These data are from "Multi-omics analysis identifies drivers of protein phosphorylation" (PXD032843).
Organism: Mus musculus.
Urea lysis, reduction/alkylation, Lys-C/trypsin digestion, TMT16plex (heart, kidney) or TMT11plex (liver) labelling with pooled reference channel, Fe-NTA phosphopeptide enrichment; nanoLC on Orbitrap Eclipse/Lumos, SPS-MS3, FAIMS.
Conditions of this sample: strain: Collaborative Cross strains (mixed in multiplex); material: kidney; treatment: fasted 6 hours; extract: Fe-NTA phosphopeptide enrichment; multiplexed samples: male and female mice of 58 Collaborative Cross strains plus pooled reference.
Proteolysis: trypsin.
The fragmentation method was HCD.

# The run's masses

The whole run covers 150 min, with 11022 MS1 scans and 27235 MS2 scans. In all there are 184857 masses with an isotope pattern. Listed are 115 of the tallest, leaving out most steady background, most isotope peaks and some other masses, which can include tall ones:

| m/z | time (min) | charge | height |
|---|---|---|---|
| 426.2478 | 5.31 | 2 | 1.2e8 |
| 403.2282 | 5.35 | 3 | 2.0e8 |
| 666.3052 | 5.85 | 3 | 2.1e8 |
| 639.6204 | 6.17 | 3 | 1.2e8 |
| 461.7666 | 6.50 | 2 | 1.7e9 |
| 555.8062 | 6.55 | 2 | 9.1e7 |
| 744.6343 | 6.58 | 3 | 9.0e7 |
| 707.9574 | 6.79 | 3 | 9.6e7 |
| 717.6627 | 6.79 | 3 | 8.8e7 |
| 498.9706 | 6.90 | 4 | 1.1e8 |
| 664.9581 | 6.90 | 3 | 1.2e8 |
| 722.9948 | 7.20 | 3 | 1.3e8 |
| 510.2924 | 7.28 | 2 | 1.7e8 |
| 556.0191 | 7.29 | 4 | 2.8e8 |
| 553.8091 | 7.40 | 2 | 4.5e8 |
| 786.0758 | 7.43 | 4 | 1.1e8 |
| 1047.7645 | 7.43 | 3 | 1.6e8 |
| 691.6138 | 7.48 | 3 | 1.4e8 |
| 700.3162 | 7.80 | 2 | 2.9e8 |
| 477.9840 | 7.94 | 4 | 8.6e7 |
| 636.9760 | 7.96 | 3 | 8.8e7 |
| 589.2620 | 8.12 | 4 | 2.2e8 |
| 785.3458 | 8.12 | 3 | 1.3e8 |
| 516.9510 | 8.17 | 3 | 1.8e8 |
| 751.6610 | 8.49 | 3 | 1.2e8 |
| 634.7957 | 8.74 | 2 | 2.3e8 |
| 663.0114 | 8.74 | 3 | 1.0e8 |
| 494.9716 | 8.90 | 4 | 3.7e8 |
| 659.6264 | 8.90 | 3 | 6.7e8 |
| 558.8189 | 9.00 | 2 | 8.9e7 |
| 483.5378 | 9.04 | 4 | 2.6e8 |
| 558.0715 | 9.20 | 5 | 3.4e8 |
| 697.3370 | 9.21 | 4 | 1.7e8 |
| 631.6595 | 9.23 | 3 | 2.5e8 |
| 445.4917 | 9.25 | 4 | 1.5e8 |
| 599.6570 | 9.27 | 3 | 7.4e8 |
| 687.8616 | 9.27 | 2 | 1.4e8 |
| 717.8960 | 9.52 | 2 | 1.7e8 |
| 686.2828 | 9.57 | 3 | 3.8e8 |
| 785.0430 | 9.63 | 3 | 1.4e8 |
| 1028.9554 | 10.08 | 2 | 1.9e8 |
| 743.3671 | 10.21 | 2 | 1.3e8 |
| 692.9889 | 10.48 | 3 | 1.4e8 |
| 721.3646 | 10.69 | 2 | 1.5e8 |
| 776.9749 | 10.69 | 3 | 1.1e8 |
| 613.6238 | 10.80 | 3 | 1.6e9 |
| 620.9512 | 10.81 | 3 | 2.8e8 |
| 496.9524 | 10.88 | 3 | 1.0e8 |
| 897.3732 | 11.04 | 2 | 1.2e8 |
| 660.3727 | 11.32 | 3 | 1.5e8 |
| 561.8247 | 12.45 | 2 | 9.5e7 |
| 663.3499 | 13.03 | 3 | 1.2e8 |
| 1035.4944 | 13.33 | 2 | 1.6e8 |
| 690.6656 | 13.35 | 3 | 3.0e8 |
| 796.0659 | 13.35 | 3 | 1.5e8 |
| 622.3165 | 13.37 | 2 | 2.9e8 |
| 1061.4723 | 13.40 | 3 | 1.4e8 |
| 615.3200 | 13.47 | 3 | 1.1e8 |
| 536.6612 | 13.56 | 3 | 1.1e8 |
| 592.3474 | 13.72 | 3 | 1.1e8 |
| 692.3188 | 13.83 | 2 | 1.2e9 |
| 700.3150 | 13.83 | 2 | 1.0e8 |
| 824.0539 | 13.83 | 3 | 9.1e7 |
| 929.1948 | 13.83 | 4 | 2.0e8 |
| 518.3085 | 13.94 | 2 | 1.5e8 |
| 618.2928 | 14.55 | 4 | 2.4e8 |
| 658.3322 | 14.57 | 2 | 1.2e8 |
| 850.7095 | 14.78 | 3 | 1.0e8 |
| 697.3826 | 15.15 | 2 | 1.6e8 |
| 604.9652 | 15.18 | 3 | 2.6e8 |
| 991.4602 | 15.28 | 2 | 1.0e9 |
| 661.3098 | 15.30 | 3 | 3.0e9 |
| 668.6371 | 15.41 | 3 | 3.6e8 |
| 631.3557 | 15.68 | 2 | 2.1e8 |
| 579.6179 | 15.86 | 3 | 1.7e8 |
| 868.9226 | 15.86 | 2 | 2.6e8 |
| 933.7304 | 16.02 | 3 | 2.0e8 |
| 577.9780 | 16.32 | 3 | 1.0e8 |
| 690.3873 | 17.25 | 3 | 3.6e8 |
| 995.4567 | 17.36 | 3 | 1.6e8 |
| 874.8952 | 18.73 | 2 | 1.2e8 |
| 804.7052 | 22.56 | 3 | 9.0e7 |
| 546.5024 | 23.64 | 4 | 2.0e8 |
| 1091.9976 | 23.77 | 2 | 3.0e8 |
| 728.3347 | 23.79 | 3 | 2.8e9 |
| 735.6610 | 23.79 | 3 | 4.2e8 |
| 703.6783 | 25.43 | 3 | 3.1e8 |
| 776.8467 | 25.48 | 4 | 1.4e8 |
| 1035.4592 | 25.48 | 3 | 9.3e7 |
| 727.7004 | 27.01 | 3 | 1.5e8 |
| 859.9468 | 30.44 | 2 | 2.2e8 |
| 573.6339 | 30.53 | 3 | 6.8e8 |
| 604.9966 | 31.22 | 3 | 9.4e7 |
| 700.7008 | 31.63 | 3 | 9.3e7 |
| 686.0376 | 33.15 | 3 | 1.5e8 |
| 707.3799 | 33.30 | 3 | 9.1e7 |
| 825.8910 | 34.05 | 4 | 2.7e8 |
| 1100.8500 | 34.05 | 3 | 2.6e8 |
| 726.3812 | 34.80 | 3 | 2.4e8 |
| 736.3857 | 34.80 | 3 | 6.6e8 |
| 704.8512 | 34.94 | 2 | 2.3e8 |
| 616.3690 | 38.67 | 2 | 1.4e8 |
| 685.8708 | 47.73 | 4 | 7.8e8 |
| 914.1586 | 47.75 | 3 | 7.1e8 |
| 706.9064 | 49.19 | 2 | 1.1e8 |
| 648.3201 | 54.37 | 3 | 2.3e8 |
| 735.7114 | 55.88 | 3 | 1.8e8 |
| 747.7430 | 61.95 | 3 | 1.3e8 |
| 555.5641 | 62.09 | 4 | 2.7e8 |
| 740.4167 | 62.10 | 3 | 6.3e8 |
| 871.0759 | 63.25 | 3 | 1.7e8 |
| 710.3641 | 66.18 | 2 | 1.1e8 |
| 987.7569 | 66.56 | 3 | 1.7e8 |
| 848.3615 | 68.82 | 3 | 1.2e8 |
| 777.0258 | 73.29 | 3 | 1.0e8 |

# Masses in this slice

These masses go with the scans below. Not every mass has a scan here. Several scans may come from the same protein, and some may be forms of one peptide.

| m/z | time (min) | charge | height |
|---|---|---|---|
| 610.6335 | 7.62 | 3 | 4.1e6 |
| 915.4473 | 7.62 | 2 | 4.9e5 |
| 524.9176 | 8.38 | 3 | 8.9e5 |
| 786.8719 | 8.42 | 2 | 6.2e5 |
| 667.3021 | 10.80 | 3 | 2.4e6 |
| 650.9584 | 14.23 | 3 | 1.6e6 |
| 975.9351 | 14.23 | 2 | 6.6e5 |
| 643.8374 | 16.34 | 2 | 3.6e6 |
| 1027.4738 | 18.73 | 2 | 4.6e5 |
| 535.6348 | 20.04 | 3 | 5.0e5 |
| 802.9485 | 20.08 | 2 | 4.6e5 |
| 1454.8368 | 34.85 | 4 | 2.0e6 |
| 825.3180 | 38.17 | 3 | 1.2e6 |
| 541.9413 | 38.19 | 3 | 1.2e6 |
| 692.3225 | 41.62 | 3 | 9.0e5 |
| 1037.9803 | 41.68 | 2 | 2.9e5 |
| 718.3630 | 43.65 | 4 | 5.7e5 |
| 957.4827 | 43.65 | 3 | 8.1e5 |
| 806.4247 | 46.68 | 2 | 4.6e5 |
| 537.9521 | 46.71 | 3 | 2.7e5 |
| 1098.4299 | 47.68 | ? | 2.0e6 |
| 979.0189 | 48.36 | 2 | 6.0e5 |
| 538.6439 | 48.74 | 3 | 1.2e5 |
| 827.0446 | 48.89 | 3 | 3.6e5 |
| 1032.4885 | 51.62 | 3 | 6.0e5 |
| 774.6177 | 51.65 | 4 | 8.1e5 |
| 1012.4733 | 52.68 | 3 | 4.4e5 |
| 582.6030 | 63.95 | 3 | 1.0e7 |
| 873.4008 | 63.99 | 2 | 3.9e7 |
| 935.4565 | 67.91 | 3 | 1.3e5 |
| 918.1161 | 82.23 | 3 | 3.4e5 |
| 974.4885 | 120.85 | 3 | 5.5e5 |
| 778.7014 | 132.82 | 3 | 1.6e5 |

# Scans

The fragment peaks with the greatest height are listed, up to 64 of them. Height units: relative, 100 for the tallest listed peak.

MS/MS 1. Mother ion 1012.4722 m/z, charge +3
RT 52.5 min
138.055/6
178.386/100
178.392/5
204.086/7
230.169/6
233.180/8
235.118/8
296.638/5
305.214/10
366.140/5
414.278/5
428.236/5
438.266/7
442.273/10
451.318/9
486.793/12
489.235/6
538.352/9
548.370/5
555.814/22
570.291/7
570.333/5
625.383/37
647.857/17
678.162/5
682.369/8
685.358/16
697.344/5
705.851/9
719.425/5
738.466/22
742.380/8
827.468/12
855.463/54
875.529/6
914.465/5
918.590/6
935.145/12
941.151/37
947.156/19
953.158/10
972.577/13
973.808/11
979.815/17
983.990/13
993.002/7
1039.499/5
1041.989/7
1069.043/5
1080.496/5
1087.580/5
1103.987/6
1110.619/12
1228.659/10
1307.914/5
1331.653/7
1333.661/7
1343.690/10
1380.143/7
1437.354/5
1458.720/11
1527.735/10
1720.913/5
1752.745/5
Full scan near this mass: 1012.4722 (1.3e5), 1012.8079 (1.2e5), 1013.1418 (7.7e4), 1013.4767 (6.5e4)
First choice: [TMTpro]-HQDGLPYIDDS[Phospho]PSSS[Phospho]PHLSSK[TMTpro]
Chance of being right: 75%
Alternatives: [TMTpro]-HQDGLPYIDDS[Phospho]PS[Phospho]SSPHLSSK[TMTpro] (prob. 10%); [TMTpro]-HQDGLPYIDDS[Phospho]PSS[Phospho]SPHLSSK[TMTpro] (prob. 5%)
Same sequence; the site is what is uncertain.
Peak annotations, taking the likeliest candidate: 855.463 b5 | 625.383 y3 | 738.466 y4 | 979.815 precursor-H3PO4(3+) | 685.358 b3 | 972.577 y6 | 486.793 y6(2+) | 827.468 a5 | 1458.720 b10 | 442.273 b1 | 1527.735 b11-H3PO4 | 1228.659 b8 | 305.214 cleaved tag | 1343.690 b9 | 538.352 y2 | 451.318 y1 | 705.851 y10(2+) | 742.380 b4 | 235.118 internal PH | 438.266 y5(2+) | 570.291 y7(2+) | 1041.989 y16-H3PO4(2+) | 489.235 internal PYID | 875.529 y5 | 697.344 y10-NH3(2+) | 414.278 a1 | 428.236 b5(2+) | 570.333 b2

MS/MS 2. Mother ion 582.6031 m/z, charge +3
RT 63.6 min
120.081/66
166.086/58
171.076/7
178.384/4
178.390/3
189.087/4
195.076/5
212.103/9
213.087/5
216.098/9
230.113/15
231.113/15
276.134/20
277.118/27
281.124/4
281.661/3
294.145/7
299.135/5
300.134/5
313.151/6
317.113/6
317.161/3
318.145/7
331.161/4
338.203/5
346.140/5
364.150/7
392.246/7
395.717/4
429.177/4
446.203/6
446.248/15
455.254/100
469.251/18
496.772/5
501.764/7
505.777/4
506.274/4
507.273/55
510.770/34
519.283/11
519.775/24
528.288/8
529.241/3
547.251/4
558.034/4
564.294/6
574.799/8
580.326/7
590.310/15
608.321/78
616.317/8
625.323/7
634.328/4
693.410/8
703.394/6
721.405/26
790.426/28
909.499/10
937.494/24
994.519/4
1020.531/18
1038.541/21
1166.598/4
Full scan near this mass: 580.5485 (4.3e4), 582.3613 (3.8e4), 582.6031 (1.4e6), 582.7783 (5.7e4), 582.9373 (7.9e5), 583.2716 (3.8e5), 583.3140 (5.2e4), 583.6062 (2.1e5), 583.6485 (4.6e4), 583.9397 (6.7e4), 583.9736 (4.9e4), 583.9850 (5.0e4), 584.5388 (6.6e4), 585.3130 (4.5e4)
First choice: [TMTpro]-SDTIS[Phospho]FTQTSQF
Chance of being right: 99%
Alternatives: -
Peak annotations: 608.321 b3 | 120.081 immonium F | 166.086 y1 | 507.273 b2 | 790.426 b5-H3PO4 | 277.118 y2-NH3 | 721.405 b4 | 937.494 b6-H3PO4 | 1038.541 b7-H3PO4 | 276.134 y2-H2O | 230.113 internal TQ | 590.310 b3-H2O | 216.098 internal SQ | 212.103 internal TQ-H2O | 693.410 a4 | 392.246 b1 | 364.150 y3-NH3 | 294.145 y2 | 580.326 a3 | 171.076 internal TS-H2O | 313.151 internal TQT-H2O | 703.394 b4-H2O | 331.161 internal TQT | 189.087 internal TS | 1166.598 b8-H3PO4

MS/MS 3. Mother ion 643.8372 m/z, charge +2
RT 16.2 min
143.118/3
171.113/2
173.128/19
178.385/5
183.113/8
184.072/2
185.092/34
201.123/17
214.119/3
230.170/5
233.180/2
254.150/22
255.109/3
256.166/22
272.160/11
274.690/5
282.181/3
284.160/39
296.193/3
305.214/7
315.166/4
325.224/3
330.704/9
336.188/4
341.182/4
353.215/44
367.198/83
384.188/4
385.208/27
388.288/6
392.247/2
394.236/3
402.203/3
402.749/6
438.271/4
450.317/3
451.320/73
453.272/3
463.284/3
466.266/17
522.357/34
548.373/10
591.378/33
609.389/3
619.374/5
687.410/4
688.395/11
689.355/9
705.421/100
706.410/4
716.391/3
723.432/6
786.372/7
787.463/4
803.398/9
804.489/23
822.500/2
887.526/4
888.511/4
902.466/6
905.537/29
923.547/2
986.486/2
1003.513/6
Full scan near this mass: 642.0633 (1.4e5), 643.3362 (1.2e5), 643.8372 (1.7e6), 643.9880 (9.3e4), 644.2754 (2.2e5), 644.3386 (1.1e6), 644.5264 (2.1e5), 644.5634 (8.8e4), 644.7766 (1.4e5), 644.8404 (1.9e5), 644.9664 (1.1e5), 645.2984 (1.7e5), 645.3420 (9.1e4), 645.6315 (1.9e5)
First choice: [Acetyl]-AAVTVNS[Phospho]AK[TMTpro]
Chance of being right: 99%
Alternatives: -
Peak annotations: 705.421 y4-H3PO4 | 367.198 b4-H2O | 451.320 y1 | 353.215 y4-H3PO4(2+) | 284.160 b3 | 185.092 b2 | 522.357 y2 | 591.378 y3-H3PO4 | 905.537 y6-H3PO4 | 385.208 b4 | 804.489 y5-H3PO4 | 254.150 internal AVT-H2O | 256.166 a3 | 173.128 internal VT-CO | 201.123 internal VT | 466.266 b5-H2O | 272.160 internal AVT | 689.355 y3 | 803.398 y4 | 183.113 internal VT-H2O | 305.214 cleaved tag | 786.372 y4-NH3 | 1003.513 y6 | 402.749 y5-H3PO4(2+) | 902.466 y5 | 315.166 internal TVN | 143.118 internal AV-CO | 453.272 y6-H3PO4(2+) | 214.119 internal VN | 402.203 y4(2+) | 171.113 internal AV | 986.486 y6-NH3

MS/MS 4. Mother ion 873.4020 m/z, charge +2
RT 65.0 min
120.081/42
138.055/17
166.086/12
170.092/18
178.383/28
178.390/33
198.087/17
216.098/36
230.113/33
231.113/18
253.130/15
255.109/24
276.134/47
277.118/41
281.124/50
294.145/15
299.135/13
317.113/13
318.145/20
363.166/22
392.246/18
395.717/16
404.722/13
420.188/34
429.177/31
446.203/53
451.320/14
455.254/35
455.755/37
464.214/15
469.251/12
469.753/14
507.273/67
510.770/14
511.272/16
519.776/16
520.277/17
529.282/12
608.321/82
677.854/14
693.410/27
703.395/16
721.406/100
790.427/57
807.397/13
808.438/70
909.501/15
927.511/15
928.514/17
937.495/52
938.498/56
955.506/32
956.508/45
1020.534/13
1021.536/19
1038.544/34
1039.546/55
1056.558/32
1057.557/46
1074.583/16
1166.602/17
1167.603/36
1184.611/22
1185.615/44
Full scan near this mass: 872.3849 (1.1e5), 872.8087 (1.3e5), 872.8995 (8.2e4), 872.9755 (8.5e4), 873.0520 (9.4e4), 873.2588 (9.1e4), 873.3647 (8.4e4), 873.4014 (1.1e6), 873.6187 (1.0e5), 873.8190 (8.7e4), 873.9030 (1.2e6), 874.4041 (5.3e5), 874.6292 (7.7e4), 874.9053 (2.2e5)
Same neutral mass as scan 2, in a different charge state. A modification may sit on another residue here, which would move the fragments between the two sites. The peaks in common include that scan's b1, b2, b3, b4, y1 and y2.
First choice: [TMTpro]-SDTISFTQTS[Phospho]QF
Chance of being right: 85%
Alternatives: [TMTpro]-SDTISFTQT[Phospho]SQF (prob. 10%)
Same sequence; the site is what is uncertain.
Peak annotations, taking the likeliest candidate: 721.406 b4 | 608.321 b3 | 808.438 b5 | 507.273 b2 | 790.427 b5-H2O | 938.498 b6-H2O 13C | 937.495 b6-H2O | 276.134 y2-H2O | 120.081 immonium F | 277.118 y2-NH3 | 1038.544 b7-H2O | 230.113 internal TQ | 1056.558 b7 | 955.506 b6 | 693.410 a4 | 1184.611 b8 | 363.166 y3-H3PO4 | 392.246 b1 | 1166.602 b8-H2O | 928.514 a6 13C | 703.395 b4-H2O | 464.214 y4-H3PO4 | 927.511 a6 | 294.145 y2 | 166.086 y1

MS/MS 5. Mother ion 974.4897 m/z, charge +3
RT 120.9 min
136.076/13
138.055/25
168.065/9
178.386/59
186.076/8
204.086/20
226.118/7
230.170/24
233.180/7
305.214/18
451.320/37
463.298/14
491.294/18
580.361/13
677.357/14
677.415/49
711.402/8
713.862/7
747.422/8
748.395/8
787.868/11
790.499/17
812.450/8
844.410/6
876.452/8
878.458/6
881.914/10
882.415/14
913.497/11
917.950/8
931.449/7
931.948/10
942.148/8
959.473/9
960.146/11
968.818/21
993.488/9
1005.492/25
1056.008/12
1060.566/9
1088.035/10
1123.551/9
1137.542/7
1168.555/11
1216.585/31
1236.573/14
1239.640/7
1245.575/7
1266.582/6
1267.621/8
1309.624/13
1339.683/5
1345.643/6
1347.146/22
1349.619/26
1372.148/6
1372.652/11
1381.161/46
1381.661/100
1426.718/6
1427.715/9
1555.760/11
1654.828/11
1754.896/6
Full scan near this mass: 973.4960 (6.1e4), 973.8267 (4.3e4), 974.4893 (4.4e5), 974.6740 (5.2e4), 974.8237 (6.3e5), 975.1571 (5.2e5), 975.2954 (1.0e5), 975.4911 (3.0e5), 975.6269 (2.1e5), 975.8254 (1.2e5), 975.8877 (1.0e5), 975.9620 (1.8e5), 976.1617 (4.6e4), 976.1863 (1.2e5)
First choice: unassigned

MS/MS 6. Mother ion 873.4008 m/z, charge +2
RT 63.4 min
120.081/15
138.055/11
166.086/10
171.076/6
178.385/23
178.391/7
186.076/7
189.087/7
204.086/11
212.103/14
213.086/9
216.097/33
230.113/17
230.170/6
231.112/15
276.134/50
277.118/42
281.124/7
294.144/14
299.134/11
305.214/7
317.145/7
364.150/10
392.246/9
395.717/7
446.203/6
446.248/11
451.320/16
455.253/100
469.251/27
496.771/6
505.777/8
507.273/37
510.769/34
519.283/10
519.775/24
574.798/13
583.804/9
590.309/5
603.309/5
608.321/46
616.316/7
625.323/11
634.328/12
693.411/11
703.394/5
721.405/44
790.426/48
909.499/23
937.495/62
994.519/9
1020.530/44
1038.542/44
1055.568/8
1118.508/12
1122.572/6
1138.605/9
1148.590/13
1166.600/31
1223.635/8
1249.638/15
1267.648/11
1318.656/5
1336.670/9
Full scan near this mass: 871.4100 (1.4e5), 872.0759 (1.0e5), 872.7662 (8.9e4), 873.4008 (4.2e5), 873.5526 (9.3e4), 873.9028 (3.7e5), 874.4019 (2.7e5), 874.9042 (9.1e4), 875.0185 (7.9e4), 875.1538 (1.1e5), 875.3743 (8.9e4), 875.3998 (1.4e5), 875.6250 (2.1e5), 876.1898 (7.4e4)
Same neutral mass as scan 2, in a different charge state and at about the same time. Recurring here: scan 2's b1, b2, b3, b4, y1 and y2.
First choice: [TMTpro]-SDTIS[Phospho]FTQTSQF
Chance of being right: 99%
Alternatives: -
Peak annotations: 937.495 b6-H3PO4 | 276.134 y2-H2O | 790.426 b5-H3PO4 | 608.321 b3 | 1038.542 b7-H3PO4 | 721.405 b4 | 277.118 y2-NH3 | 507.273 b2 | 1166.600 b8-H3PO4 | 120.081 immonium F | 294.144 y2 | 1118.508 b7-H2O | 299.134 internal QTS-H2O | 1267.648 b9-H3PO4 | 693.411 a4 | 364.150 y3-NH3 | 166.086 y1 | 392.246 b1 | 317.145 internal QTS | 305.214 cleaved tag | 590.309 b3-H2O | 703.394 b4-H2O

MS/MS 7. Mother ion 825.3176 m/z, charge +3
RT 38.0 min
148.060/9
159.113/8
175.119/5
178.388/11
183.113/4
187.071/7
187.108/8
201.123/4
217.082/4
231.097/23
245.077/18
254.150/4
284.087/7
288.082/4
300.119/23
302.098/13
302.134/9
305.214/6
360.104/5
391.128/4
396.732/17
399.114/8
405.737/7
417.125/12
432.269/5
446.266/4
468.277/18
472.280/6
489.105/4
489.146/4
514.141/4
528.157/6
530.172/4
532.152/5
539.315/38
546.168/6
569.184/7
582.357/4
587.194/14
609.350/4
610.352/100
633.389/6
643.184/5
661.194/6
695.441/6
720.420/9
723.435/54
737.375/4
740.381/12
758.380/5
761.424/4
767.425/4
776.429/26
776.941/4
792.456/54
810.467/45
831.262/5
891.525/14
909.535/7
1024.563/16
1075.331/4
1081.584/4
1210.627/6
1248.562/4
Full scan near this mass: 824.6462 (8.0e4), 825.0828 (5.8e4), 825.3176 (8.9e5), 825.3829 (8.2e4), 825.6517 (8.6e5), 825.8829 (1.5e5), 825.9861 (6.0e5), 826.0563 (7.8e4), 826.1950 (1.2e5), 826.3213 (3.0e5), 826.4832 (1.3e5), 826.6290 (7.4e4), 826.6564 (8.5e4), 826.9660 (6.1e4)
First choice: [TMTpro]-YAALSVDGEDEDEGDDC[Carbamidomethyl]T[Phospho]E
Chance of being right: 99%
Alternatives: -
Peak annotations: 610.352 b3 | 792.456 b5-H2O | 723.435 b4 | 810.467 b5 | 539.315 b2 | 231.097 y2-H3PO4 | 245.077 internal ED | 468.277 b1 | 1024.563 b7 | 891.525 b6-H2O | 302.098 internal DGE | 417.125 internal DGED | 302.134 internal SVD | 148.060 y1 | 159.113 internal SV-CO | 187.108 internal SV | 909.535 b6 | 187.071 internal GE | 284.087 internal DGE-H2O | 1210.627 b9 | 305.214 cleaved tag | 695.441 a4 | 360.104 internal DED | 391.128 y3-H3PO4 | 489.105 y3 | 217.082 internal ED-CO | 183.113 internal LS-H2O | 582.357 a3 | 1081.584 b8 | 489.146 internal EDED | 288.082 internal GDD | 201.123 internal LS

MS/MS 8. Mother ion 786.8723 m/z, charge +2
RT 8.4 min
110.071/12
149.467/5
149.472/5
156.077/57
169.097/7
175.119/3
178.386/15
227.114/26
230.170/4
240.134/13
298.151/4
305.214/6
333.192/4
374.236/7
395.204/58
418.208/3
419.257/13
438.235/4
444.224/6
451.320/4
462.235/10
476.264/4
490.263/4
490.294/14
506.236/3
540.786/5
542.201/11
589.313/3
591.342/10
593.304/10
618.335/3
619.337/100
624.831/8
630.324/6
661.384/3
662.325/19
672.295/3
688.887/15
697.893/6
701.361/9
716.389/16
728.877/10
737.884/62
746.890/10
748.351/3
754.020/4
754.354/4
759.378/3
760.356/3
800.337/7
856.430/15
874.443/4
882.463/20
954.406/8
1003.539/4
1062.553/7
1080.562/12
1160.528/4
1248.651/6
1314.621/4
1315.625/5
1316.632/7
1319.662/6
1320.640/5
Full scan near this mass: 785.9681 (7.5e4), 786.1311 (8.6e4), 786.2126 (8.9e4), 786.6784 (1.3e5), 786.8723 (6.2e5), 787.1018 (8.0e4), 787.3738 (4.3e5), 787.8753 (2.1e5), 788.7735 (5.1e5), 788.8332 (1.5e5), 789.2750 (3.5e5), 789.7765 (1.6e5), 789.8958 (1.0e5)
First choice: [TMTpro]-NAEPPS[Phospho]PTPAAH
Chance of being right: 98%
Alternatives: -
Peak annotations: 619.337 b3 | 737.884 precursor-H3PO4(2+) | 395.204 y4 | 156.077 y1 | 227.114 y2 | 882.463 b6-H3PO4 | 662.325 y7-H3PO4 | 716.389 b4 | 856.430 y9-H3PO4 | 490.294 b2 | 419.257 b1 | 240.134 internal PAA | 1080.562 b8-H3PO4 | 110.071 immonium H | 591.342 a3 | 593.304 y6 | 954.406 y9 | 169.097 internal PA | 1248.651 b10-H3PO4 | 305.214 cleaved tag | 298.151 y3 | 438.235 internal PTPAA | 1160.528 b8-H2O | 759.378 y8-H3PO4

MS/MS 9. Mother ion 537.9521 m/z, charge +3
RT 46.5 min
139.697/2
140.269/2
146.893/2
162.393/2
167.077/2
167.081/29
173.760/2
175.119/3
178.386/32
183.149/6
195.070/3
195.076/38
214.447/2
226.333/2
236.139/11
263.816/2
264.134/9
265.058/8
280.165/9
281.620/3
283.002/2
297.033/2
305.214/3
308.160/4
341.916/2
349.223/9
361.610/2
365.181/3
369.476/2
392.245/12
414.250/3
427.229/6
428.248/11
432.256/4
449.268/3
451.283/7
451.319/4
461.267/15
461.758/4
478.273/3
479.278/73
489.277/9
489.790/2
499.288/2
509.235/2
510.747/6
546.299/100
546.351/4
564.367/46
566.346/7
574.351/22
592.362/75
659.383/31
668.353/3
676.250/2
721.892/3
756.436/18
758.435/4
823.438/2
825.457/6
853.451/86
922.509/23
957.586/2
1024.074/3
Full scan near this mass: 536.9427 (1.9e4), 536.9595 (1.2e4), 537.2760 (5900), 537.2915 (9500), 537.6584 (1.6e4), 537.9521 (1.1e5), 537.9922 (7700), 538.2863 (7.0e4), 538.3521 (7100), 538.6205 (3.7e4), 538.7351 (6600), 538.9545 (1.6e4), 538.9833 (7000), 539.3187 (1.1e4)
First choice: [TMTpro]-SSIPS[Phospho]PIGGSLGR
Chance of being right: 99%
Alternatives: -
Peak annotations: 546.299 y6 | 592.362 b3 | 479.278 b2 | 564.367 a3 | 659.383 y7 | 922.509 y10-H3PO4 | 574.351 b3-H2O | 756.436 y8 | 461.267 b2-H2O | 392.245 b1 | 236.139 y5-H2O(2+) | 489.277 y5 | 265.058 internal PS[Phospho] | 451.283 a2 | 825.457 y9-H3PO4 | 510.747 y10(2+) | 432.256 y4 | 461.758 y10-H3PO4(2+) | 758.435 b5-H3PO4 | 414.250 y4-H2O | 305.214 cleaved tag | 175.119 y1

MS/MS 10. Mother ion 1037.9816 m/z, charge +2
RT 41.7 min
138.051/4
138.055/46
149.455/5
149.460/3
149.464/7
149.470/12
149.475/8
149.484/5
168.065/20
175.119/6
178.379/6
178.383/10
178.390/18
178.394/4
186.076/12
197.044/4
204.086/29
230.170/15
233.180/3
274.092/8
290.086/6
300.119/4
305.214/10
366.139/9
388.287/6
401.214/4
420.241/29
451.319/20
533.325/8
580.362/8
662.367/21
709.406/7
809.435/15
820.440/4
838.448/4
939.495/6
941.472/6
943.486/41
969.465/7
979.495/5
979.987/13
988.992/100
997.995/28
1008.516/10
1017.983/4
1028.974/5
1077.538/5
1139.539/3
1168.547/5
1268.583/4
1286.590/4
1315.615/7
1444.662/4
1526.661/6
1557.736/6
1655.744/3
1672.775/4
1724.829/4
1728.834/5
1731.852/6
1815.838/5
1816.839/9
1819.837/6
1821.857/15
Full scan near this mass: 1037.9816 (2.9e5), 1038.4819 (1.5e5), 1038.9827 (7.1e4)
First choice: [TMTpro]-DLEFC[Carbamidomethyl]S[Phospho]TEEEK[TMTpro]
Chance of being right: 95%
Alternatives: -
Peak annotations: 988.992 precursor-H3PO4(2+) | 420.241 b1 | 662.367 b3 | 451.319 y1 | 809.435 b4 | 305.214 cleaved tag | 1008.516 y6-H3PO4 | 533.325 b2 | 580.362 y2 | 709.406 y3 | 1315.615 y8-H3PO4 | 969.465 b5 | 1526.661 b10-H3PO4 | 939.495 y5 | 1557.736 y10-H3PO4 | 941.472 a5 | 1168.547 y7-H3PO4 | 1028.974 precursor-H2O(2+) | 1444.662 y9-H3PO4 | 1268.583 b8-H3PO4 | 820.440 y4-H2O | 838.448 y4 | 1139.539 b7-H3PO4

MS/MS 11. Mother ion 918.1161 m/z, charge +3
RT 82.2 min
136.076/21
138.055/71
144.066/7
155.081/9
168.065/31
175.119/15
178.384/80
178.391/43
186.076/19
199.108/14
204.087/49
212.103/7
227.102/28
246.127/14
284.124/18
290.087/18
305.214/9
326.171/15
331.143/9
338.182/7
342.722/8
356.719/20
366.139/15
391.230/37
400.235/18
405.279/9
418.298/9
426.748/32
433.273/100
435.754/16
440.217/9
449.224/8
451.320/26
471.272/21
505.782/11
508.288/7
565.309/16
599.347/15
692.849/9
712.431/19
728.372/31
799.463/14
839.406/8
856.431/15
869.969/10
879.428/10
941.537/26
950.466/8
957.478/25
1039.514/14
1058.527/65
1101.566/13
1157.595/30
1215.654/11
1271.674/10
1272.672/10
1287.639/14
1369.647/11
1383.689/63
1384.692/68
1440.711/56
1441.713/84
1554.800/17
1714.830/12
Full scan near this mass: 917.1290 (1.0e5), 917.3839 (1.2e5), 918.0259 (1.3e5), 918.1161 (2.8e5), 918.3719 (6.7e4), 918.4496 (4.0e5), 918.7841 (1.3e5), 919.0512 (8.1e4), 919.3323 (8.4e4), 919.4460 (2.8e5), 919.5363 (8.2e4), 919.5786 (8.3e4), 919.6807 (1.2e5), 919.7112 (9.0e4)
First choice: [TMTpro]-QPS[Phospho]LSAAC[Carbamidomethyl]LGPEVTTQYGGLYR
Chance of being right: 99%
Alternatives: -
Peak annotations: 433.273 b1 | 1441.713 y13 13C | 1384.692 y12 13C | 1058.527 y9 | 1383.689 y12 | 1440.711 y13 | 728.372 y6 | 1157.595 y10 | 227.102 internal PE | 941.537 b7-H3PO4 | 957.478 y8 | 136.076 immonium Y | 712.431 b4-H3PO4 | 284.124 internal GPE | 565.309 y5 | 856.431 y7 | 326.171 internal PEV | 599.347 b3-H3PO4 | 175.119 y1 | 1039.514 b7 | 199.108 internal PE-CO | 799.463 b5-H3PO4 | 1101.566 b8-H3PO4 | 1369.647 b10 | 1272.672 b10-H3PO4 13C | 1271.674 b10-H3PO4 | 879.428 b5-H2O | 305.214 cleaved tag | 155.081 internal GP | 331.143 internal C[Carbamidomethyl]LG | 405.279 a1 | 950.466 b6-H2O | 839.406 y7-NH3 | 508.288 y4 | 338.182 y2

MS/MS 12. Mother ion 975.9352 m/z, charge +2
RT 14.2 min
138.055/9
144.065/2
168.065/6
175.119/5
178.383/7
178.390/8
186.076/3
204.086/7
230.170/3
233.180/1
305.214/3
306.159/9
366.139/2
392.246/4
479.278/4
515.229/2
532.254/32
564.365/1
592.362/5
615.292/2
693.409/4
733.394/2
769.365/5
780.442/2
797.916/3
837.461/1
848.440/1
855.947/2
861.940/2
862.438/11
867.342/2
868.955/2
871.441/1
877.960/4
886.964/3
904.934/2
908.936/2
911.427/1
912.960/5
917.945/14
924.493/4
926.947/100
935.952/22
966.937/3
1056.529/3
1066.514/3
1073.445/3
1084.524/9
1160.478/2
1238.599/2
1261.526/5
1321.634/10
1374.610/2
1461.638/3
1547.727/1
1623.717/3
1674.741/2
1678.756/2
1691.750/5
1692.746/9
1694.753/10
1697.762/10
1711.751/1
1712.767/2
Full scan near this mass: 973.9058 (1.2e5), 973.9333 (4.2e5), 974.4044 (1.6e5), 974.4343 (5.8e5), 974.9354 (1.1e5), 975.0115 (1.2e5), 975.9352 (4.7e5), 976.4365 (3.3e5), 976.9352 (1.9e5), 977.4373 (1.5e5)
First choice: [TMTpro]-SSITSGSC[Carbamidomethyl]PGT[Phospho]PEMR
Chance of being right: 99%
Alternatives: -
Peak annotations: 926.947 precursor-H3PO4(2+) | 532.254 y4 | 1321.634 b11-H3PO4 | 1084.524 b8 | 306.159 y2 | 175.119 y1 | 592.362 b3 | 1261.526 y12-H3PO4 | 769.365 y7-H3PO4 | 693.409 b4 | 924.493 b7 | 392.246 b1 | 479.278 b2 | 966.937 precursor-H2O(2+) | 1056.529 a8 | 305.214 cleaved tag | 1461.638 y14-H3PO4 | 1066.514 b8-H2O | 1073.445 y10-H3PO4 | 867.342 y7 | 615.292 y5-H3PO4 | 1238.599 b10 | 1160.478 y11-H3PO4 | 1678.756 b14-H3PO4 | 515.229 y4-NH3 | 780.442 b5 | 1374.610 y13-H3PO4 | 837.461 b6 | 1547.727 b13-H3PO4 | 564.365 a3

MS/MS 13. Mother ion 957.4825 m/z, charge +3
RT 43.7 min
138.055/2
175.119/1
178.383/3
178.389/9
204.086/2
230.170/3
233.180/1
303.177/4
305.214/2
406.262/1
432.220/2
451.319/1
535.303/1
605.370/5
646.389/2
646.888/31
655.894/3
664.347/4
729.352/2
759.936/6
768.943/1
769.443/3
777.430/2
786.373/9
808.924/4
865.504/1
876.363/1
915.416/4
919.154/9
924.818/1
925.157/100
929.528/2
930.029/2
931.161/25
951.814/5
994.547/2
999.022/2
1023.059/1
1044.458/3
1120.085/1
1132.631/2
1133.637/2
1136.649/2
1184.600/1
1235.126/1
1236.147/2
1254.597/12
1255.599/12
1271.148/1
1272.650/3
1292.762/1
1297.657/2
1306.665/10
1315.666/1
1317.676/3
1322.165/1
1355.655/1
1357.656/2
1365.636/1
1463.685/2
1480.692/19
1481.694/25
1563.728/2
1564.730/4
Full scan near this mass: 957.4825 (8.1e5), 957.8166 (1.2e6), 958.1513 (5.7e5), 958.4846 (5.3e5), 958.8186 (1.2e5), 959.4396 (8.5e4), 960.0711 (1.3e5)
First choice: [TMTpro]-TEEIK[TMTpro]T[Phospho]PEPLEEGPAEEAGR
Chance of being right: 99%
Alternatives: -
Peak annotations: 646.888 b6-H3PO4(2+) | 1481.694 y14 13C | 1480.692 y14 | 1255.599 y12 13C | 1254.597 y12 | 786.373 y8 | 759.936 b8-H3PO4(2+) | 605.370 b5(2+) | 951.814 precursor-NH3(3+) | 915.416 y9 | 664.347 b3 | 808.924 b8(2+) | 1564.730 y15-H3PO4 13C | 303.177 y3 | 1044.458 y10 | 1563.728 y15-H3PO4 | 432.220 y4 | 777.430 b4 | 305.214 cleaved tag | 729.352 y7 | 930.029 b11-H3PO4(2+) 13C | 929.528 b11-H3PO4(2+) | 535.303 b2 | 406.262 b1 | 924.818 precursor-H3PO4(3+) | 1365.636 y13-H2O | 175.119 y1 | 1292.762 b6-H3PO4

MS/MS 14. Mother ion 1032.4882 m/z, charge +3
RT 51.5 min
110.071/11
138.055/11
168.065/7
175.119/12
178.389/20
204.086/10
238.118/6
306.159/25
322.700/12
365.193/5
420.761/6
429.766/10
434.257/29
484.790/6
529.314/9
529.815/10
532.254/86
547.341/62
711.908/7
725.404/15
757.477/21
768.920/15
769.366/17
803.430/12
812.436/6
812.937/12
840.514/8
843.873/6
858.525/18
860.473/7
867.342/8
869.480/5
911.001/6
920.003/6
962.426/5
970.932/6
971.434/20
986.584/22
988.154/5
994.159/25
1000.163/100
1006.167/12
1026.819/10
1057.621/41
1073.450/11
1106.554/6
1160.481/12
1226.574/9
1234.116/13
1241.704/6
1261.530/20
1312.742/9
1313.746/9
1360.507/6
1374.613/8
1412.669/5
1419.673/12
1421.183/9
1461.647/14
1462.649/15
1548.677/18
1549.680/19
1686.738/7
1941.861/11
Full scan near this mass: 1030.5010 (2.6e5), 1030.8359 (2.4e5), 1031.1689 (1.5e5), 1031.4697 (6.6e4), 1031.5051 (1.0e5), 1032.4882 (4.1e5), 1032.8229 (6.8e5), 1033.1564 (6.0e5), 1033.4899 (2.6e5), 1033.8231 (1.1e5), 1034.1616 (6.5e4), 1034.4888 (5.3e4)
Compared with scan 12, this peptide measures about 1144.59 Da heavier. Recurring here: scan 12's y1, y2, y4 and y7.
First choice: [TMTpro]-ELPLTQAPSAHSSITSGSC[Carbamidomethyl]PGT[Phospho]PEMR
Chance of being right: 99%
Alternatives: -
Peak annotations: 532.254 y4 | 547.341 b2 | 1057.621 b7 | 434.257 b1 | 306.159 y2 | 986.584 b6 | 757.477 b4 | 1261.530 y12-H3PO4 | 1549.680 y15-H3PO4 13C | 858.525 b5 | 1548.677 y15-H3PO4 | 769.366 y7-H3PO4 | 1462.649 y14-H3PO4 13C | 768.920 b12(2+) | 725.404 b11(2+) | 1461.647 y14-H3PO4 | 1160.481 y11-H3PO4 | 803.430 b13-H2O(2+) | 812.937 b13(2+) 13C | 175.119 y1 | 110.071 immonium H | 1073.450 y10-H3PO4 | 1026.819 precursor-NH3(3+) | 1313.746 b10 13C | 1312.742 b10 | 867.342 y7 | 840.514 b5-H2O | 1374.613 y13-H3PO4 | 860.473 b14-NH3(2+) | 812.436 b13(2+) | 970.932 y19-H3PO4(2+) | 1106.554 b19-NH3(2+) | 1241.704 b9

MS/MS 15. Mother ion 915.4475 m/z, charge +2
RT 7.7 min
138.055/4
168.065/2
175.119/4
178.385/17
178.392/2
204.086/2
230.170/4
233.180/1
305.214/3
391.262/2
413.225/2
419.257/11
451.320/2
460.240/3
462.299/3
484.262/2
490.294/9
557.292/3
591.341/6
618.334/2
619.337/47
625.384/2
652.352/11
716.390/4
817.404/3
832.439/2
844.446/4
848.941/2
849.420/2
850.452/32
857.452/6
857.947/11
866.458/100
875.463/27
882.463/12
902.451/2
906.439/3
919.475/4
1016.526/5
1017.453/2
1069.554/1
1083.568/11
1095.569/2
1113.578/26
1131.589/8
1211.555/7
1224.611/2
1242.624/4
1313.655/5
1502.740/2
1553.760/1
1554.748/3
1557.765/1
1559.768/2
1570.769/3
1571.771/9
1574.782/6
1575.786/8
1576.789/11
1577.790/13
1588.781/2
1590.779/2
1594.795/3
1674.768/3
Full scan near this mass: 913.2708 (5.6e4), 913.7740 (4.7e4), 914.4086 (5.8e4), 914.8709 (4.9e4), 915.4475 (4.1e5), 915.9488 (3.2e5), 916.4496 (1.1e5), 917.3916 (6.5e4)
Relative to scan 8, this peptide measures about 257.15 Da heavier. The peaks in common include scan 8's b1, b2, b3 and b4. Moved by the same mass: scan 8's y1 to 413.225 (y3 here), y2 to 484.262 (y4 here), y4 to 652.352 (y6 here), y6 to 850.452 (y8 here), y9 to 1211.555 (y11 here).
First choice: [TMTpro]-NAEPPS[Phospho]PTPAAHTR
Chance of being right: 98%
Alternatives: -
Peak annotations: 866.458 precursor-H3PO4(2+) | 619.337 b3 | 850.452 y8 | 1113.578 y11-H3PO4 | 882.463 b6-H3PO4 | 419.257 b1 | 652.352 y6 | 490.294 b2 | 1211.555 y11 | 591.341 a3 | 1016.526 y10-H3PO4 | 1313.655 y13-H3PO4 | 175.119 y1 | 1242.624 y12-H3PO4 | 716.390 b4 | 919.475 y9-H3PO4 | 557.292 y11-H3PO4(2+) | 460.240 y9-H3PO4(2+) | 305.214 cleaved tag | 906.439 precursor-H2O(2+) | 462.299 a2 | 832.439 y8-H2O | 391.262 a1 | 413.225 y3 | 484.262 y4 | 1017.453 y9

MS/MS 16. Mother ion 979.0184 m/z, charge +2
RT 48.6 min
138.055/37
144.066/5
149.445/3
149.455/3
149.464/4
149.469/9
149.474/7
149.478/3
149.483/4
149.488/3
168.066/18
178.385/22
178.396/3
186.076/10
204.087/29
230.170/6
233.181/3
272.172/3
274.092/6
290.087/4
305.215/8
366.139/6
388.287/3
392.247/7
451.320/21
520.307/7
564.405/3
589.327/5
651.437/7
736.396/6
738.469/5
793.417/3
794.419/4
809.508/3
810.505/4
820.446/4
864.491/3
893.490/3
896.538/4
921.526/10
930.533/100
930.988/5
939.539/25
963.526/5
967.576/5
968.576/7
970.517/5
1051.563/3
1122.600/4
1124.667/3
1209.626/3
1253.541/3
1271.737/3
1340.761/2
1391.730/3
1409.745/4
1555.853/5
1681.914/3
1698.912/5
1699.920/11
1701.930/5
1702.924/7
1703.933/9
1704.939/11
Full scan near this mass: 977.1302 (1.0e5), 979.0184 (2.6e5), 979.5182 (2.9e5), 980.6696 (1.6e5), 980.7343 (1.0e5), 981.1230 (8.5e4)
First choice: [TMTpro]-SQS[Phospho]FGVASASSIK[TMTpro]
Chance of being right: 99%
Alternatives: -
Peak annotations: 451.320 y1 | 305.215 cleaved tag | 392.247 b1 | 520.307 b2 | 651.437 y3 | 736.396 b4-H3PO4 | 967.576 y7 | 589.327 b3-H3PO4 | 738.469 y4 | 963.526 b7-H3PO4 | 896.538 y6 | 809.508 y5 | 564.405 y2 | 793.417 b5-H3PO4

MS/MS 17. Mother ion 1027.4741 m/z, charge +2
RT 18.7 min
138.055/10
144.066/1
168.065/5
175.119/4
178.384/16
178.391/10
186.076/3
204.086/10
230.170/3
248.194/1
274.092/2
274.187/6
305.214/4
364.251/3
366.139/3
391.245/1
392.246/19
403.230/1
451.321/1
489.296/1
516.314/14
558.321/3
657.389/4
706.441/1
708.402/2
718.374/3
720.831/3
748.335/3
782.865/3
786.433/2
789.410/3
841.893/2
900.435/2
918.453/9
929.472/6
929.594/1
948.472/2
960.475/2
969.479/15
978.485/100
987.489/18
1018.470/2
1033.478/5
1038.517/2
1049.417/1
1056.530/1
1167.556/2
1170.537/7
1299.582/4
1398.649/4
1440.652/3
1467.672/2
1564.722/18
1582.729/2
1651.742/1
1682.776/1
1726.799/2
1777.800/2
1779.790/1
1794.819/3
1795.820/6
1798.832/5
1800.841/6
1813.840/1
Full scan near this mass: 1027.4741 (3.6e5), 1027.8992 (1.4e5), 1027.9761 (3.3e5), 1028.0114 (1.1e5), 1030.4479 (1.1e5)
First choice: [TMTpro]-SPS[Phospho]VEHDEASDLEVR
Chance of being right: 99%
Alternatives: -
Peak annotations: 978.485 precursor-H3PO4(2+) | 392.246 b1 | 1564.722 y14-H3PO4 | 516.314 y4 | 918.453 y8 | 1170.537 y10 | 274.187 y2 | 1033.478 y9 | 175.119 y1 | 1299.582 y11 | 657.389 b4-H3PO4 | 1398.649 y12 | 305.214 cleaved tag | 558.321 b3-H3PO4 | 720.831 b11-H3PO4(2+) | 364.251 a1 | 789.410 y7 | 782.865 y14-H3PO4(2+) | 718.374 y6 | 1440.652 b11-H3PO4 | 900.435 y8-H2O | 1038.517 b7-H3PO4 | 1018.470 precursor-H2O(2+) | 786.433 b5-H3PO4 | 841.893 b13-H3PO4(2+) | 1167.556 b8-H3PO4 | 1467.672 y13-H3PO4 | 403.230 y3 | 1682.776 b13-H3PO4 | 489.296 b2

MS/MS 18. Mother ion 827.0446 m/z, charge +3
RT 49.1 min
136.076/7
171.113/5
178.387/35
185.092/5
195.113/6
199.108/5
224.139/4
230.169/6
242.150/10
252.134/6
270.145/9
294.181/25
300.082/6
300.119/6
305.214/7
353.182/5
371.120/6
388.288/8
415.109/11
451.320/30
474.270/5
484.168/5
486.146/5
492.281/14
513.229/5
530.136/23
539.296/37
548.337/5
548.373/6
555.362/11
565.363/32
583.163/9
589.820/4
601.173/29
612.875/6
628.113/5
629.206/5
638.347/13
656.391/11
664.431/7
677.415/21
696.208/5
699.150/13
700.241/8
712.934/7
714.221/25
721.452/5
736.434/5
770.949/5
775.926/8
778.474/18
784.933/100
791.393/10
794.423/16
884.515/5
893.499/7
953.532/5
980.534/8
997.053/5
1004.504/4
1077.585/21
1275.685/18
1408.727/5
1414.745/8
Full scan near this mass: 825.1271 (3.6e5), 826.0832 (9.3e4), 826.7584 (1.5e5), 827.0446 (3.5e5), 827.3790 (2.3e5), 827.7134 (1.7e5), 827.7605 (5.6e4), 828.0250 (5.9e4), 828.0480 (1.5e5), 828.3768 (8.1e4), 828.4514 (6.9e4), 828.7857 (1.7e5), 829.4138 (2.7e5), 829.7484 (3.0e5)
First choice: [Acetyl]-AADS[Phospho]DDDVPPVPTPSDGGVNK[TMTpro]
Chance of being right: 99%
Alternatives: -
Peak annotations: 784.933 y13(2+) | 539.296 y8(2+) | 565.363 y2 | 451.320 y1 | 294.181 internal VPP | 714.221 b7-H3PO4 | 1077.585 y8 | 778.474 y5 | 1275.685 y10 | 492.281 internal PPVPT | 638.347 y10(2+) | 980.534 y7 | 775.926 y13-H2O(2+) | 305.214 cleaved tag | 893.499 y6 | 664.431 y3 | 195.113 internal PP | 300.119 b3 | 185.092 b2 | 484.168 b5-H3PO4 | 548.337 y2-NH3 | 721.452 y4 | 171.113 internal PT-CO | 199.108 internal PT | 513.229 internal PSDGGV | 589.820 y9(2+)

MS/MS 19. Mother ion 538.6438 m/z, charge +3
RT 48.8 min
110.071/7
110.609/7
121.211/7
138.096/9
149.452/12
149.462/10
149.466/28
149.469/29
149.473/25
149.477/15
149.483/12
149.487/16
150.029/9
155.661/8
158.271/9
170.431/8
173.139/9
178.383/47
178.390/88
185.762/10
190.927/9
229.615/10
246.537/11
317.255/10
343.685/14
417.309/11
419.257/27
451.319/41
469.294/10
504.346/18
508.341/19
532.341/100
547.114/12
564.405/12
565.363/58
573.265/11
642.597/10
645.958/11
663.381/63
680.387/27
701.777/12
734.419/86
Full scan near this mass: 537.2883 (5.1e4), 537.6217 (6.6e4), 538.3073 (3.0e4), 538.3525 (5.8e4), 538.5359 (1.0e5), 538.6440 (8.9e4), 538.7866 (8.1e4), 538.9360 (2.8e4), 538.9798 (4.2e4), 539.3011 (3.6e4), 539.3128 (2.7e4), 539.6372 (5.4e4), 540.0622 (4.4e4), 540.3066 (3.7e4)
First choice: [TMTpro]-NIMALSDGGK[TMTpro]
Chance of being right: 98%
Alternatives: -
Peak annotations: 532.341 b2 | 734.419 b4 | 663.381 b3 | 565.363 y3 | 451.319 y1 | 419.257 b1 | 680.387 y4 | 508.341 y2 | 504.346 a2

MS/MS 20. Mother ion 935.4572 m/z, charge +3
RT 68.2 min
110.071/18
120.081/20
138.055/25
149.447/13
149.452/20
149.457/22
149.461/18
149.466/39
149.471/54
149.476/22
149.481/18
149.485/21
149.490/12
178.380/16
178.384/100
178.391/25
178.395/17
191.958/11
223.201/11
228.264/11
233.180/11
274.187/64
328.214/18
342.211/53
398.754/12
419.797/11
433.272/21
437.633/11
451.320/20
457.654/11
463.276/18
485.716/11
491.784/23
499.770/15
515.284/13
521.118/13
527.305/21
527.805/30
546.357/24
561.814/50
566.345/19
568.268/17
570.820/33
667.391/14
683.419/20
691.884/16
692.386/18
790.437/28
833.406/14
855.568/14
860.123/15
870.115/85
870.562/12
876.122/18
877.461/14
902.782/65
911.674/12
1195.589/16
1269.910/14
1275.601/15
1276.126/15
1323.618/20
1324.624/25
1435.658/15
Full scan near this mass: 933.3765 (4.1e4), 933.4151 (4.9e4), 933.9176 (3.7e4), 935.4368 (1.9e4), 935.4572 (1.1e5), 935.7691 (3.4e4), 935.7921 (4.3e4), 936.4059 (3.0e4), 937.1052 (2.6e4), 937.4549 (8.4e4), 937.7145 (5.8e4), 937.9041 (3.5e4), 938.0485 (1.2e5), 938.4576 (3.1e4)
First choice: no reliable match

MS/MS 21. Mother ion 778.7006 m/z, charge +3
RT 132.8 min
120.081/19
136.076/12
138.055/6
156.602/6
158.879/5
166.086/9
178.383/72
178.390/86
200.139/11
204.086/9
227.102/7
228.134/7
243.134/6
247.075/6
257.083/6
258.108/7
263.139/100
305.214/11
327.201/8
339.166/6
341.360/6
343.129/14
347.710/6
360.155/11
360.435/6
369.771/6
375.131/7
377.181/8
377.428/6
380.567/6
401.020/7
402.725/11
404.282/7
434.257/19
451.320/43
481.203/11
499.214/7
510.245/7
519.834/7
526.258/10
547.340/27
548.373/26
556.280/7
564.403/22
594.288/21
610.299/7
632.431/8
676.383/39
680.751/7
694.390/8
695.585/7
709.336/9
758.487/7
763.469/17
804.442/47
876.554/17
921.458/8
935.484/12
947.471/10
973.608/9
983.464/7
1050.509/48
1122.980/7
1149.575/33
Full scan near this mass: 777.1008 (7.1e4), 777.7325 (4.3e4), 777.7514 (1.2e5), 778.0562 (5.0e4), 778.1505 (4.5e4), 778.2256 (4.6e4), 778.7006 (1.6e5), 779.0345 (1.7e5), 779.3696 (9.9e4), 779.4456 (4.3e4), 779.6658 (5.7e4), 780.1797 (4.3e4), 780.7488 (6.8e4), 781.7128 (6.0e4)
First choice: [TMTpro]-ELEQMDVSS[Phospho]EVNIVNPF
Chance of being right: 50%
Alternatives: [TMTpro]-ELEQMDVS[Phospho]SEVNIVNPF (prob. 45%)
Same sequence; the site is what is uncertain.
Peak annotations, taking the likeliest candidate: 263.139 y2 | 1050.509 b6 | 804.442 b4 | 676.383 b3 | 1149.575 b7 | 547.340 b2 | 434.257 b1 | 120.081 immonium F | 935.484 b5 | 360.155 y3-NH3 | 305.214 cleaved tag | 166.086 y1 | 377.181 y3 | 327.201 internal VNI | 375.131 internal QMD

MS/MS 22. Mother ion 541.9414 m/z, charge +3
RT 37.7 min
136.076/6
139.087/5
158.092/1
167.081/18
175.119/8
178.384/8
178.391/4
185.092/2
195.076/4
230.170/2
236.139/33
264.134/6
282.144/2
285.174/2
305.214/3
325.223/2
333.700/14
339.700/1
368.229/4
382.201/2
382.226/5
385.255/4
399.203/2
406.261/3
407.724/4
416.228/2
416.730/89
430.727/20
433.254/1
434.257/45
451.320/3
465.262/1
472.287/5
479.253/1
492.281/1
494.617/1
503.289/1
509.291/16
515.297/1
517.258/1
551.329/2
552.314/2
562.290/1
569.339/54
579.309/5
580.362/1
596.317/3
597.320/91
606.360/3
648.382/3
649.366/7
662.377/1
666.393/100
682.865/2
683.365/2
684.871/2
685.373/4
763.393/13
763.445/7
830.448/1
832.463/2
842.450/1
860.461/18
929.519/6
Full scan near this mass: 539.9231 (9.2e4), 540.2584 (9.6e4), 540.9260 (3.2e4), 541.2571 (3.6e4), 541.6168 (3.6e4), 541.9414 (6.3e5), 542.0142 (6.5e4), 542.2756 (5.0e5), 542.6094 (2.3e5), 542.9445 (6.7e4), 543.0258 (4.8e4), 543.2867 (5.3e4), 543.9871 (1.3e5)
First choice: [TMTpro]-EYPS[Phospho]PPPSPLR
Chance of being right: 99%
Alternatives: -
Peak annotations: 666.393 y6 | 597.320 b2 | 569.339 y5 | 434.257 b1 | 167.081 internal PS-H2O | 333.700 y6(2+) | 763.393 b4-H3PO4 | 175.119 y1 | 763.445 y7 | 649.366 y6-NH3 | 264.134 internal PPS-H2O | 929.519 y9-H3PO4 | 136.076 immonium Y | 579.309 b2-H2O | 382.226 y7(2+) | 472.287 y4 | 368.229 y3-NH3 | 385.255 y3 | 305.214 cleaved tag | 406.261 a1 | 648.382 y6-H2O | 285.174 y5(2+) | 832.463 y8-H3PO4 | 552.314 y5-NH3 | 282.144 internal PPS | 551.329 y5-H2O | 185.092 internal PS | 492.281 internal PPSPL | 158.092 y1-NH3 | 465.262 y9-H3PO4(2+)

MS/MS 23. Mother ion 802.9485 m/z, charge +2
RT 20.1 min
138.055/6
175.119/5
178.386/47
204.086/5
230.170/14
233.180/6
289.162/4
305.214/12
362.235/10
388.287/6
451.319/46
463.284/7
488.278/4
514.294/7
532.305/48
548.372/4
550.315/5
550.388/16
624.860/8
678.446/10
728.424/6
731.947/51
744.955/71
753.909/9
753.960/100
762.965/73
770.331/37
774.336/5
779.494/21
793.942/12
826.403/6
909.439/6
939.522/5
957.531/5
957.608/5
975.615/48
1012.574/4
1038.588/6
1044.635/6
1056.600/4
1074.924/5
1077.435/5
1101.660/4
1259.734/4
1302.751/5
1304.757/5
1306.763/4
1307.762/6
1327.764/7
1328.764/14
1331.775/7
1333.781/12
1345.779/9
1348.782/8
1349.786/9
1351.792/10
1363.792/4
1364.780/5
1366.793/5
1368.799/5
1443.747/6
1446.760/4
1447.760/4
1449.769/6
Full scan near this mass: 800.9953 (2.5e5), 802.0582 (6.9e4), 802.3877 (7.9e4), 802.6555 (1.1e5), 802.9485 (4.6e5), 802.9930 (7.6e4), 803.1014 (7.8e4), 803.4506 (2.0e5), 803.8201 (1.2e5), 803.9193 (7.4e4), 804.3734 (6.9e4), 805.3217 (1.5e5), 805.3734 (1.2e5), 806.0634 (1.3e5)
First choice: [TMTpro]-GTS[Phospho]PVTQVK[TMTpro]
Chance of being right: 99%
Alternatives: -
Peak annotations: 753.960 precursor-H3PO4(2+) | 975.615 y6 | 532.305 b3-H3PO4 | 451.319 y1 | 779.494 y4 | 550.388 y2 | 305.214 cleaved tag | 793.942 precursor-H2O(2+) | 362.235 b1 | 678.446 y3 | 463.284 b2 | 1044.635 y7-H3PO4 | 728.424 b5-H3PO4 | 909.439 b6-H2O | 826.403 b5 | 957.608 y6-H2O | 957.531 b7-H3PO4 | 1056.600 b8-H3PO4

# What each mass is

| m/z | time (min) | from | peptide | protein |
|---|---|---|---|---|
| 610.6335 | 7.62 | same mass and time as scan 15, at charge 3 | [TMTpro]-NAEPPS[Phospho]PTPAAHTR | Adcy6 |
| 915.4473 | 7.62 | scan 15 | [TMTpro]-NAEPPS[Phospho]PTPAAHTR | Adcy6 |
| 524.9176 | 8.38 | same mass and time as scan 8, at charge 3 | [TMTpro]-NAEPPS[Phospho]PTPAAH | Adcy6 |
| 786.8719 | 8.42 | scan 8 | [TMTpro]-NAEPPS[Phospho]PTPAAH | Adcy6 |
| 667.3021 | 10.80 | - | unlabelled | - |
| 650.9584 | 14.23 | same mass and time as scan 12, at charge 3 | [TMTpro]-SSITSGSC[Carbamidomethyl]PGT[Phospho]PEMR | Tanc2 |
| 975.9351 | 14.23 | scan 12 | [TMTpro]-SSITSGSC[Carbamidomethyl]PGT[Phospho]PEMR | Tanc2 |
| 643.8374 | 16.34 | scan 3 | [Acetyl]-AAVTVNS[Phospho]AK[TMTpro] | Mthfs |
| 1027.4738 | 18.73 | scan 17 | [TMTpro]-SPS[Phospho]VEHDEASDLEVR | Smtnl2 |
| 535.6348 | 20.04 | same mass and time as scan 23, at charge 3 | [TMTpro]-GTS[Phospho]PVTQVK[TMTpro] | Sox6 |
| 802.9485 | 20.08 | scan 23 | [TMTpro]-GTS[Phospho]PVTQVK[TMTpro] | Sox6 |
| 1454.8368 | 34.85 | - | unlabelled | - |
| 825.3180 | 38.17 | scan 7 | [TMTpro]-YAALSVDGEDEDEGDDC[Carbamidomethyl]T[Phospho]E | Eif4b |
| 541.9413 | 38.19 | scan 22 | [TMTpro]-EYPS[Phospho]PPPSPLR | Tanc2 |
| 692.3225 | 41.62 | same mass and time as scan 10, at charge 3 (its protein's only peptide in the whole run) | [TMTpro]-DLEFC[Carbamidomethyl]S[Phospho]TEEEK[TMTpro] | Larp7 (rests on one peptide) |
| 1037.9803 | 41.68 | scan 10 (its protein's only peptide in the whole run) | [TMTpro]-DLEFC[Carbamidomethyl]S[Phospho]TEEEK[TMTpro] | Larp7 (rests on one peptide) |
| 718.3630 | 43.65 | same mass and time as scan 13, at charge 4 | [TMTpro]-TEEIK[TMTpro]T[Phospho]PEPLEEGPAEEAGR | Carmil1 |
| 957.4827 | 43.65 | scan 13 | [TMTpro]-TEEIK[TMTpro]T[Phospho]PEPLEEGPAEEAGR | Carmil1 |
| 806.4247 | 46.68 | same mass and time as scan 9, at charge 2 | [TMTpro]-SSIPS[Phospho]PIGGSLGR | Sox6 |
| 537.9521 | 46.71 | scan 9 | [TMTpro]-SSIPS[Phospho]PIGGSLGR | Sox6 |
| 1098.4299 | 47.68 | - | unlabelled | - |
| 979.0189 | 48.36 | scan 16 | [TMTpro]-SQS[Phospho]FGVASASSIK[TMTpro] | Smtnl2 |
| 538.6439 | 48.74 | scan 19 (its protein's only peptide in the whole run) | [TMTpro]-NIMALSDGGK[TMTpro] | Calb1 (rests on one peptide) |
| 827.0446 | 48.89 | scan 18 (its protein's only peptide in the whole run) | [Acetyl]-AADS[Phospho]DDDVPPVPTPSDGGVNK[TMTpro] | Toe1 (rests on one peptide) |
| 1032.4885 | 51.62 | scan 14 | [TMTpro]-ELPLTQAPSAHSSITSGSC[Carbamidomethyl]PGT[Phospho]PEMR | Tanc2 |
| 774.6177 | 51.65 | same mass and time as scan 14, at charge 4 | [TMTpro]-ELPLTQAPSAHSSITSGSC[Carbamidomethyl]PGT[Phospho]PEMR | Tanc2 |
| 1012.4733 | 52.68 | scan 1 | [TMTpro]-HQDGLPYIDDS[Phospho]PSSS[Phospho]PHLSSK[TMTpro] (site uncertain) | Bcr |
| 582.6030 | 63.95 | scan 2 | [TMTpro]-SDTIS[Phospho]FTQTSQF | Slc1a1 |
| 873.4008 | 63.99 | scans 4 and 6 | [TMTpro]-SDTIS[Phospho]FTQTSQF | Slc1a1 |
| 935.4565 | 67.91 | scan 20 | unlabelled | - |
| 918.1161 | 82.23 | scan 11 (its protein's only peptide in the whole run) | [TMTpro]-QPS[Phospho]LSAAC[Carbamidomethyl]LGPEVTTQYGGLYR | Apeh (rests on one peptide) |
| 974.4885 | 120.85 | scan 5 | unlabelled | - |
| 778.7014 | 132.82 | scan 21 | [TMTpro]-ELEQMDVSS[Phospho]EVNIVNPF (site uncertain) | Slc1a1 |

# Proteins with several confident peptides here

- Scans 2, 4, 6 and 21: 2 peptides of Excitatory amino acid transporter 3 (Slc1a1, P51906). These scans cover residues 468-484 and 512-523 of its 523 residues.
- Scans 8 and 15: 2 peptides of Adenylate cyclase type 6 (Adcy6, Q01341). These scans cover residues 48-61 of its 1165 residues.
- Scans 9 and 23: 2 peptides of Transcription factor SOX-6 (Sox6, P40645). These scans cover residues 409-417 and 462-474 of its 827 residues.
- Scans 12, 14 and 22: 3 peptides of Protein TANC2 (Tanc2, A2A690). These scans cover residues 413-438 and 1531-1541 of its 1994 residues.
- Scans 16 and 17: 2 peptides of Smoothelin-like protein 2 (Smtnl2, Q8CI12). These scans cover residues 129-143 and 337-349 of its 456 residues.